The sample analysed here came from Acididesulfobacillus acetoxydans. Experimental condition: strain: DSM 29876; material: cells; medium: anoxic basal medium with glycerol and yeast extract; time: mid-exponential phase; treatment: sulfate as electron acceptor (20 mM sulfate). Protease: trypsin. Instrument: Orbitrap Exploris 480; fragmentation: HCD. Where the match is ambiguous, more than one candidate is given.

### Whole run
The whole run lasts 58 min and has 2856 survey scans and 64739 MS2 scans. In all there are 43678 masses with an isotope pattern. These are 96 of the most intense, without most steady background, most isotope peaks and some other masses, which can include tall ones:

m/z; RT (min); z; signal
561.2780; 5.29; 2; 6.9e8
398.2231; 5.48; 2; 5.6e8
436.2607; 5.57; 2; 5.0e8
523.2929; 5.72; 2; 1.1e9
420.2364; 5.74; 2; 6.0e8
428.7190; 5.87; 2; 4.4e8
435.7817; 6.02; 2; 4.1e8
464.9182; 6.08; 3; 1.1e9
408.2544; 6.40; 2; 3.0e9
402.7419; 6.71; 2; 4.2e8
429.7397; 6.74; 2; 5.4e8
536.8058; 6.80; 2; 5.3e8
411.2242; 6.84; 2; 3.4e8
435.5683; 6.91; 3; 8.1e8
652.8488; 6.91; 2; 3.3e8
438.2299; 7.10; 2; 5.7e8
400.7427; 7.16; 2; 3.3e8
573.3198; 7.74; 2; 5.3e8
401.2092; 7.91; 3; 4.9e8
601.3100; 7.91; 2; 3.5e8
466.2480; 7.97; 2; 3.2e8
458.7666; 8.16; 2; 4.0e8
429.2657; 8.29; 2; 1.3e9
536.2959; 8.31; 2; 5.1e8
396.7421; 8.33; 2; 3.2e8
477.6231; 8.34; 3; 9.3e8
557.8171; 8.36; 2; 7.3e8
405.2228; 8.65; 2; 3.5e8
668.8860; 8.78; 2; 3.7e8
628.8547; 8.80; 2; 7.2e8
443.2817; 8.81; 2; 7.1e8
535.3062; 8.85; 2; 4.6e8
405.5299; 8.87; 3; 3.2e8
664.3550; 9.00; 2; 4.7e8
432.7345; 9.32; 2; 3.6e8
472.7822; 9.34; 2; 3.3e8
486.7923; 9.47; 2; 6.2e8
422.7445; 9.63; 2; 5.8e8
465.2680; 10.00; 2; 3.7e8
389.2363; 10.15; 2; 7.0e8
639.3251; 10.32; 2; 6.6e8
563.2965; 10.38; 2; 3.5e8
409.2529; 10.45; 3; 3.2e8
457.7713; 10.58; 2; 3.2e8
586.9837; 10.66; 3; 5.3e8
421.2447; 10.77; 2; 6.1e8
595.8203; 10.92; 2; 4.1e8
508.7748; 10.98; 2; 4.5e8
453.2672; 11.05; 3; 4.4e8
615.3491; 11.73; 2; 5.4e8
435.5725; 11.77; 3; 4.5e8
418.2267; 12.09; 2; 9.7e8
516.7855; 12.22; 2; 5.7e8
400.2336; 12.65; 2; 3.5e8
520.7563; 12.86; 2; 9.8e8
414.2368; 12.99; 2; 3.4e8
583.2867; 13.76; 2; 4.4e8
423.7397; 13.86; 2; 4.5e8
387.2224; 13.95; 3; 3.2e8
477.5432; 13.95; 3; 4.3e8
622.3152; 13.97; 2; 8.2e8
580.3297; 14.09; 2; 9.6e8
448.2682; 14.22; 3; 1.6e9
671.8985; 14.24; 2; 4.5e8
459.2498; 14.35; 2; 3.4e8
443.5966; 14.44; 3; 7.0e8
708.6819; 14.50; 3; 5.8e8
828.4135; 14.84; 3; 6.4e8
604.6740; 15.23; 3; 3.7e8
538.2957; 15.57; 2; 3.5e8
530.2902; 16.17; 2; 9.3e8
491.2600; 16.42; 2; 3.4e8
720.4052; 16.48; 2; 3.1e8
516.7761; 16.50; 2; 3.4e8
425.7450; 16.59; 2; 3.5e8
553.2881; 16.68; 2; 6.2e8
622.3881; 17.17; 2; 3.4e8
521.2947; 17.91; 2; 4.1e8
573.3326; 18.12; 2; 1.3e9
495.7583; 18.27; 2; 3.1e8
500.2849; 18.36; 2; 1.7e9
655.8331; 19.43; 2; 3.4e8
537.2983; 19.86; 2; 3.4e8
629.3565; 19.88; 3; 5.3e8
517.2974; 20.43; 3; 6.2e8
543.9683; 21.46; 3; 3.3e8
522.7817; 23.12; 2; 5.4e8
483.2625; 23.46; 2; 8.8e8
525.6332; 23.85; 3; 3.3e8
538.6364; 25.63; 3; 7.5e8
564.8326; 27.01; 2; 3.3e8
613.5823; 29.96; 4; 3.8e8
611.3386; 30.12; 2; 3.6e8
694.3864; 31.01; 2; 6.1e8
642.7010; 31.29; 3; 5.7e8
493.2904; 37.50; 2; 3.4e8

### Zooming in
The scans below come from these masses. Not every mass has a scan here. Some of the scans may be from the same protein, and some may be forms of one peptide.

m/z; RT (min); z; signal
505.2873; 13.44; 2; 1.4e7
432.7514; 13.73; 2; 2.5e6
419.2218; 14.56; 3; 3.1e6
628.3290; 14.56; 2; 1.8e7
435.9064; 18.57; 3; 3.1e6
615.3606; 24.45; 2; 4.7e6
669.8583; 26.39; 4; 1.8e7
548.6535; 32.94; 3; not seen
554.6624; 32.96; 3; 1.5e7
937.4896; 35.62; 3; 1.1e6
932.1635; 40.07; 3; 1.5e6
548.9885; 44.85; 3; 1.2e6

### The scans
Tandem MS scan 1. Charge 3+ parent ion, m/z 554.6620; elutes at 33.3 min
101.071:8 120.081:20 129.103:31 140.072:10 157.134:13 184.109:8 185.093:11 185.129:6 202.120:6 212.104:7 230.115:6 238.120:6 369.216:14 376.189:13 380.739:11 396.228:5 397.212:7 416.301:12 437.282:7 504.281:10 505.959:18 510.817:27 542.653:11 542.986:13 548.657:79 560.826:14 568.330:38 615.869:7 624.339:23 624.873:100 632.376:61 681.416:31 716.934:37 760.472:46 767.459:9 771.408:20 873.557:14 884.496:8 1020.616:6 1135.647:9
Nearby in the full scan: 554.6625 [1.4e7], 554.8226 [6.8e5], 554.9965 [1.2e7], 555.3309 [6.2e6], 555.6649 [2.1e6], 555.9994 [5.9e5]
First choice: QTAILDFIKSEIRK, 99%
Fragment ions: a1 (101.071) | F immonium (120.081) | y1-H2O (129.103) | AI-CO internal (157.134) | AI internal (185.129) | a2 (202.120) | b2-H2O (212.104) | b2 (230.115) | LDF internal (376.189) | y6^2 (380.739) | b4-H2O (396.228) | b4-NH3 (397.212) | y3 (416.301) | y7^2 (437.282) | DFIK internal (504.281) | y8^2 (510.817) | precursor-H2O^3 (548.657) | y9^2 (568.330) | y10-H2O^2 (615.869) | b6-H2O (624.339) | y10^2 (624.873) | y5 (632.376) | y11^2 (681.416) | y12^2 (716.934) | y6 (760.472) | y13^2 (767.459) | b7-H2O (771.408) | y7 (873.557) | b8-H2O (884.496) | y9 (1135.647)

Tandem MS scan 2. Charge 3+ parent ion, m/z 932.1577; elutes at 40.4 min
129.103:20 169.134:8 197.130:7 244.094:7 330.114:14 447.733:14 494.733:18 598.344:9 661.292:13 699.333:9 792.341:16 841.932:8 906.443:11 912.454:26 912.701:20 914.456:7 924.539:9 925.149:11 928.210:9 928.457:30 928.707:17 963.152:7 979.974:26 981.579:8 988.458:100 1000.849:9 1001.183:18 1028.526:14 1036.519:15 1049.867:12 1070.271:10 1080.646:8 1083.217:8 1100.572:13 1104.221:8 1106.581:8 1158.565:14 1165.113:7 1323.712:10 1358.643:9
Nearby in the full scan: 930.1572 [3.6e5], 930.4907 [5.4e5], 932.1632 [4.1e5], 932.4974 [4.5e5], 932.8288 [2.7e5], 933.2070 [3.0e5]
First choice: IARLLDELGVDQIEAGIPVMGGDEQR, 90%
Fragment ions: y9^2 (494.733) | b11^2 (598.344) | y6 (661.292) | y7 (792.341) | b9 (981.579) | y9 (988.458) | b10 (1080.646) | y11 (1158.565) | y13 (1358.643)

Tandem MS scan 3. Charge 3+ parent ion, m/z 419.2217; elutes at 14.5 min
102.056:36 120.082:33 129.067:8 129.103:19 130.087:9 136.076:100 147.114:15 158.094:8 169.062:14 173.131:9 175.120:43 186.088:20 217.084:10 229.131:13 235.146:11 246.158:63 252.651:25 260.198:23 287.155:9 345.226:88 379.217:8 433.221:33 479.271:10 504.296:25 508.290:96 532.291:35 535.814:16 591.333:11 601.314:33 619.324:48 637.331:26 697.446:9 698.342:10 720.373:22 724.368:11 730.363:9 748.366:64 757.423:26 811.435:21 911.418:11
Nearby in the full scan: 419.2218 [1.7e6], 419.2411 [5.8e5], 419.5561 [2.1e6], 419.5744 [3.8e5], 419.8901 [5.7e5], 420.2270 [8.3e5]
First choice: FREVSEYVAR, 99%
Fragment ions: E immonium (102.056) | F immonium (120.082) | Y immonium (136.076) | y1-NH3 (158.094) | y1 (175.120) | SE internal (217.084) | y2-NH3 (229.131) | y2 (246.158) | b2-NH3 (287.155) | y3 (345.226) | b3 (433.221) | a4 (504.296) | y4 (508.290) | b4 (532.291) | b5-H2O (601.314) | b5 (619.324) | y5 (637.331) | a6 (720.373) | y6 (724.368) | b6-H2O (730.363) | b6 (748.366)

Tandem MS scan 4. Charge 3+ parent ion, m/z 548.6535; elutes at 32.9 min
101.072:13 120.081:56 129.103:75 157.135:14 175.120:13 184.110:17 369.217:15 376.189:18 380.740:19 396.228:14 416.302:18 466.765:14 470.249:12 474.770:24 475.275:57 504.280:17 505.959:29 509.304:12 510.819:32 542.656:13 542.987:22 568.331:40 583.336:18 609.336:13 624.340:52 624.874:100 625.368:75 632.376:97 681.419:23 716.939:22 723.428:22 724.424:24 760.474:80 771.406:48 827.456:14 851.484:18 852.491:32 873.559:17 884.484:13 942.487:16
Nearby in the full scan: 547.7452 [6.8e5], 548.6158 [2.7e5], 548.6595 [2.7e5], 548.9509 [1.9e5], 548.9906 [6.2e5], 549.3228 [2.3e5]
Against scan 1, this peptide measures about 18.03 Da lighter. Recurring here: that scan's y6, y6^2, y7, y8^2, y9^2, y10^2, y11^2 and y12^2.
First choice: QT(-18.01)AILDFIKSEIRK, 85% or something else, 15%
Fragment ions: a1 (101.072) | F immonium (120.081) | y1-H2O (129.103) | a2 (184.110) | LDF internal (376.189) | y6^2 (380.740) | b4 (396.228) | y3 (416.302) | y8^2 (510.819) | precursor-H2O^3 (542.656) | precursor-NH3^3 (542.987) | y9^2 (568.331) | b6 (624.340) | y10^2 (624.874) | y5 (632.376) | y11^2 (681.419) | y12^2 (716.939) | y6 (760.474) | b7 (771.406) | y7 (873.559)

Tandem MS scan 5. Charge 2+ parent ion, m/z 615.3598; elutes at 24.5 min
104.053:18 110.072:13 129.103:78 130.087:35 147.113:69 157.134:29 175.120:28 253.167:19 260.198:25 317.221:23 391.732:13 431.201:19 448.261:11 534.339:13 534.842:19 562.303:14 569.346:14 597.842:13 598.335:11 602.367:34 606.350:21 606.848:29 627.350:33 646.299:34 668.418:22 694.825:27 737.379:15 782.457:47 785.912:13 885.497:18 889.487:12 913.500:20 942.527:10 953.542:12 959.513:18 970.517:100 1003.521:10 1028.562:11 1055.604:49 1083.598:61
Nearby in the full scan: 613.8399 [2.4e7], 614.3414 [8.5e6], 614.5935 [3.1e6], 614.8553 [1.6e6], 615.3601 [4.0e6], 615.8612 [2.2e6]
First choice: AIRDIVNMGLK, 99%
Fragment ions: M immonium (104.053) | y1-H2O (129.103) | y1-NH3 (130.087) | y1 (147.113) | a2 (157.134) | y2 (260.198) | y3 (317.221) | b7^2 (391.732) | y4 (448.261) | y5 (562.303) | b5 (569.346) | precursor-H2O^2 (606.350) | precursor-NH3^2 (606.848) | b6 (668.418) | b7 (782.457) | a8 (885.497) | y8 (889.487) | b8 (913.500) | a9 (942.527) | b9 (970.517) | y9-NH3 (1028.562) | a10 (1055.604) | b10 (1083.598)

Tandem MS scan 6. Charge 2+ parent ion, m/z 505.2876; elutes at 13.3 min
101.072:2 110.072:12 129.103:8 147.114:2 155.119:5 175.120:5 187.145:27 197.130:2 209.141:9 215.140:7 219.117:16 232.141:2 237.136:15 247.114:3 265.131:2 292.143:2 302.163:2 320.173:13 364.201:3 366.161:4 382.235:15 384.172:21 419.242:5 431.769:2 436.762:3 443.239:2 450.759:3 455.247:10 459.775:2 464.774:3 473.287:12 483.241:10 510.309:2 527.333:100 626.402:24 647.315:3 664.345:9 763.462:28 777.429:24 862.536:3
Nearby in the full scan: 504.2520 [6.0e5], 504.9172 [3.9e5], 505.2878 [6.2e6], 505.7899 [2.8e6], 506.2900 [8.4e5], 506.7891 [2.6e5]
First choice: M(+15.99)VHVPVVGR, 99%
Fragment ions: H immonium (110.072) | y1 (175.120) | VP internal (197.130) | VH-CO internal (209.141) | a2 (219.117) | y2 (232.141) | VH internal (237.136) | b2 (247.114) | b3-CH4SO (320.173) | b3-H2O (366.161) | y7^2 (382.235) | b3 (384.172) | b4-CH4SO (419.242) | y8^2 (431.769) | a4 (455.247) | precursor-CH4SO^2 (473.287) | b4 (483.241) | y5-NH3 (510.309) | y5 (527.333) | y6 (626.402) | y7 (763.462) | y8 (862.536)

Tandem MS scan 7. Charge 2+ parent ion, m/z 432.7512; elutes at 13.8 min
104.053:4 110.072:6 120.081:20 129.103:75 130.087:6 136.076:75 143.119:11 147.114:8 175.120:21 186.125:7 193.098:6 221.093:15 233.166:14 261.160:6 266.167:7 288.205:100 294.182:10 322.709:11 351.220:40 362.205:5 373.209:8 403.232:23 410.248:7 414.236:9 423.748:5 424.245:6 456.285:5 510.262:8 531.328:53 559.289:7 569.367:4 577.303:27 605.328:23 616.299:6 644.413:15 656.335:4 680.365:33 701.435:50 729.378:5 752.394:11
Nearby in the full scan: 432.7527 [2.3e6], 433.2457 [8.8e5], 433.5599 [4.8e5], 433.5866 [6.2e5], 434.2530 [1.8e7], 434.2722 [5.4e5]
First choice: YGIKDLR, 99%
Fragment ions: Y immonium (136.076) | y1 (175.120) | a2 (193.098) | b2 (221.093) | y4^2 (266.167) | y2 (288.205) | y5^2 (322.709) | y6^2 (351.220) | y3 (403.232) | GIKD internal (414.236) | precursor-H2O^2 (423.748) | y4 (531.328) | b5-H2O (559.289) | b5 (577.303) | y5 (644.413) | y6 (701.435)
Further peaks fit a co-eluting peptide: IKDVIIENPEK, charge 3, m/z 433.25; its peaks: y1 (147.114) | y3 (373.209) | b4 (456.285) | b5 (569.367) | y5 (616.299) | y6 (729.378)

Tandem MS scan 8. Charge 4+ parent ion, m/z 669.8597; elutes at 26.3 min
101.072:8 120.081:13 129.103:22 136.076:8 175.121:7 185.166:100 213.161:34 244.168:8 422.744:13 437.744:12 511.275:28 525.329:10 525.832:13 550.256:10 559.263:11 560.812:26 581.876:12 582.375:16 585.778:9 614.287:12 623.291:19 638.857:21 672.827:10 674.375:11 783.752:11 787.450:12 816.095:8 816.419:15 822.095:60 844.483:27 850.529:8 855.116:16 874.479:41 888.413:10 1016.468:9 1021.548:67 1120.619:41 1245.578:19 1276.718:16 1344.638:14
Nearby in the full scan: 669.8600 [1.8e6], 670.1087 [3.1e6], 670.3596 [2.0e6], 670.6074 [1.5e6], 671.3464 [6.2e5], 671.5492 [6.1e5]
First choice: IVDTTLRDGEQTAGVVFSNQEKLR, 90%
Fragment ions: Q immonium (101.072) | F immonium (120.081) | y1 (175.121) | a2 (185.166) | b2 (213.161) | y7^2 (437.744) | y8^2 (511.275) | y9^2 (560.812) | y11^2 (638.857) | y12^2 (674.375) | y21^3 (783.752) | y6 (787.450) | y22^3 (822.095) | y23^3 (855.116) | y7 (874.479) | y8 (1021.548) | y9 (1120.619) | y11 (1276.718)

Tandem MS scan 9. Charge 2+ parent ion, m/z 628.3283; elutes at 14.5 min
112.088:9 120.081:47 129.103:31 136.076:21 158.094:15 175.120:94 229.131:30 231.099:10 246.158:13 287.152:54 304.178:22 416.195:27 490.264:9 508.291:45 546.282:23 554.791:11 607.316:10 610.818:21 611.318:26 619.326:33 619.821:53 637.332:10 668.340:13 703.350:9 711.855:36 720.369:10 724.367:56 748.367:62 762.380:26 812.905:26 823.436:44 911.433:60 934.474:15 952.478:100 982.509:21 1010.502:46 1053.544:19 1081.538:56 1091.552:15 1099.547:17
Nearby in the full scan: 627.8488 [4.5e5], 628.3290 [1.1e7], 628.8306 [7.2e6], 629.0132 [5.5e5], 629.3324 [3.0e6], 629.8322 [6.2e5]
Same neutral mass as scan 3, in a different charge state and at about the same time. Recurring here: that scan's b5, b6, y1, y2, y4, y5 and y6.
First choice: FREVSEYVAR, 99%
Fragment ions: R-NH3 immonium (112.088) | F immonium (120.081) | Y immonium (136.076) | y1-NH3 (158.094) | y1 (175.120) | y2-NH3 (229.131) | y2 (246.158) | b2-NH3 (287.152) | b2 (304.178) | b3-NH3 (416.195) | y4 (508.291) | y9-NH3^2 (546.282) | y9^2 (554.791) | b5 (619.326) | precursor-NH3^2 (619.821) | y5 (637.332) | a6 (720.369) | y6 (724.367) | b6 (748.367) | y7 (823.436) | b7 (911.433) | y8-H2O (934.474) | y8 (952.478) | a8 (982.509) | b8 (1010.502) | a9 (1053.544) | b9 (1081.538) | y9-NH3 (1091.552)

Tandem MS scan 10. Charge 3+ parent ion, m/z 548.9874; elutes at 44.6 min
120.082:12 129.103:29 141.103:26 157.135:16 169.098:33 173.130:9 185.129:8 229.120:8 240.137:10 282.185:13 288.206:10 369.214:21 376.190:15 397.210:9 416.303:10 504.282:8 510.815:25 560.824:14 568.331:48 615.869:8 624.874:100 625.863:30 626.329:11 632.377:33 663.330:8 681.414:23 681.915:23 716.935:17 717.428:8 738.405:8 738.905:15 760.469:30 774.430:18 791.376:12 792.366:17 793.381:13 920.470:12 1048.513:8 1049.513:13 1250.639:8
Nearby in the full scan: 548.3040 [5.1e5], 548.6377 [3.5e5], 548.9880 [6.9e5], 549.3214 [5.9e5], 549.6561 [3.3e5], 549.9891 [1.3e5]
Against scan 1, the neutral mass is about 17.02 Da lighter. Shared peaks include that scan's y3, y5, y6, y8^2, y9^2, y10^2, y11^2 and y12^2.
First choice: (-17.03)-QTAILDFIKSEIRK, 99%
Fragment ions: F immonium (120.082) | y1-H2O (129.103) | AI-CO internal (157.135) | AI internal (185.129) | LD internal (229.120) | a4 (369.214) | LDF internal (376.190) | b4 (397.210) | y3 (416.303) | DFIK internal (504.282) | y8^2 (510.815) | y9^2 (568.331) | y10-H2O^2 (615.869) | y10^2 (624.874) | y5 (632.377) | y11^2 (681.414) | y11^2 iso1 (681.915) | y12^2 (716.935) | y6 (760.469)

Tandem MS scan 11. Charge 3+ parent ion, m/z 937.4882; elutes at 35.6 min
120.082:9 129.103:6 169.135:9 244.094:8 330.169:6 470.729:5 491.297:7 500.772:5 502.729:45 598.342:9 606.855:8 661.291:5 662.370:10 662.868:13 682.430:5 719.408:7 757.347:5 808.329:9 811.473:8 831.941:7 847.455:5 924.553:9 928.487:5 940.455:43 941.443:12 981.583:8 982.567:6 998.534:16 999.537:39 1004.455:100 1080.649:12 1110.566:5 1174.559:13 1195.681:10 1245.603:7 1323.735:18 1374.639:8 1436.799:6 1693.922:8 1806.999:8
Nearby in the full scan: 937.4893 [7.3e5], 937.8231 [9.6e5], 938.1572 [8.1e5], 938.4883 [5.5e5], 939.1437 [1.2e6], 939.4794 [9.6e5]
Relative to scan 2, this peptide measures about 15.99 Da heavier. Recurring here: that scan's b9, b10, b11^2 and y6. Moved by the same mass, divided by the ion's charge: scan 2's y7 to 808.329, y9 to 1004.455, y9^2 to 502.729, y11 to 1174.559, y13 to 1374.639.
First choice: IARLLDELGVDQIEAGIPVM(+15.99)GGDEQR, 99%
Fragment ions: DQ internal (244.094) | y9-CH4SO^2 (470.729) | b9^2 (491.297) | y9^2 (502.729) | b11^2 (598.342) | y6 (661.291) | b12^2 (662.370) | b12^2 iso1 (662.868) | b6 (682.430) | y7 (808.329) | b7 (811.473) | b16^2 (847.455) | b8 (924.553) | y9-CH4SO (940.455) | b9 (981.583) | y9 (1004.455) | b10 (1080.649) | y11-CH4SO (1110.566) | y11 (1174.559) | b11 (1195.681) | y12 (1245.603) | b12 (1323.735) | y13 (1374.639) | b13 (1436.799) | b16 (1693.922) | b17 (1806.999)

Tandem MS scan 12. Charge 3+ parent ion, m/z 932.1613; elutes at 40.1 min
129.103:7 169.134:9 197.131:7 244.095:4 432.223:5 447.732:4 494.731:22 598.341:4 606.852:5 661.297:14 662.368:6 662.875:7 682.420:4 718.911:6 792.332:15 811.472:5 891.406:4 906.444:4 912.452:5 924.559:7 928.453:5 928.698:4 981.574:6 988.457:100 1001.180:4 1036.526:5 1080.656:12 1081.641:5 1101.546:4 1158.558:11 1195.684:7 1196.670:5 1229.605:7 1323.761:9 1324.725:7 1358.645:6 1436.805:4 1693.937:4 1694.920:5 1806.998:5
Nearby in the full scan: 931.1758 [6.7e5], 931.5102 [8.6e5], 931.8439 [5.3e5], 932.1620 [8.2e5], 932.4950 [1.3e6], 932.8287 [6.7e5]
Same precursor as scan 2 and at about the same time. The peaks in common include scan 2's b10, b11^2, y6, y7, y9, y9^2, y11 and y13.
First choice: IARLLDELGVDQIEAGIPVMGGDEQR, 99%
Fragment ions: PV-CO internal (169.134) | PV internal (197.131) | DQ internal (244.095) | y3 (432.223) | y9^2 (494.731) | b11^2 (598.341) | y6 (661.297) | b12^2 (662.368) | b12^2 iso1 (662.875) | b6 (682.420) | b13^2 (718.911) | y7 (792.332) | b7 (811.472) | y8 (891.406) | b8 (924.559) | b9 (981.574) | y9 (988.457) | b10 (1080.656) | y10 (1101.546) | y11 (1158.558) | b11 (1195.684) | y12 (1229.605) | y13 (1358.645) | b13 (1436.805) | b16 (1693.937) | b17 (1806.998)

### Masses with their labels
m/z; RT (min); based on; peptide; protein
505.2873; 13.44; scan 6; M(+15.99)VHVPVVGR; lexA
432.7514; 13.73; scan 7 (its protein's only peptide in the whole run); YGIKDLR; acetate--CoA ligase (A0A8S0XWJ5) (rests on one peptide)
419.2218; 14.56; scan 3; FREVSEYVAR; 2-isopropylmalate synthase 2 (A0A8S0VXX2)
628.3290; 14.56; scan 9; FREVSEYVAR; 2-isopropylmalate synthase 2 (A0A8S0VXX2)
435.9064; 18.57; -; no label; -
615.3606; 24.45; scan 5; AIRDIVNMGLK; 2-isopropylmalate synthase 2 (A0A8S0VXX2)
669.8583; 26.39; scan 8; IVDTTLRDGEQTAGVVFSNQEKLR; 2-isopropylmalate synthase 2 (A0A8S0VXX2)
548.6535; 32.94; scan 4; QT(-18.01)AILDFIKSEIRK; lexA
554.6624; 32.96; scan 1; QTAILDFIKSEIRK; lexA
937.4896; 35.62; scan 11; IARLLDELGVDQIEAGIPVM(+15.99)GGDEQR; 2-isopropylmalate synthase 2 (A0A8S0VXX2)
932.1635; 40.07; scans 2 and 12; IARLLDELGVDQIEAGIPVMGGDEQR; 2-isopropylmalate synthase 2 (A0A8S0VXX2)
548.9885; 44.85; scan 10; (-17.03)-QTAILDFIKSEIRK; lexA

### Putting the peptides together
- Scans 1, 4, 6 and 10: 2 peptides of LexA repressor (lexA, A0A8S0WPI3). These scans cover residues 9-22 and 82-90 of its 205 residues.
- Scans 2, 3, 5, 8, 9, 11 and 12: 4 peptides of 2-isopropylmalate synthase 2 (DEACI_2848, A0A8S0VXX2). These scans cover residues 41-101 and 289-298 of its 409 residues.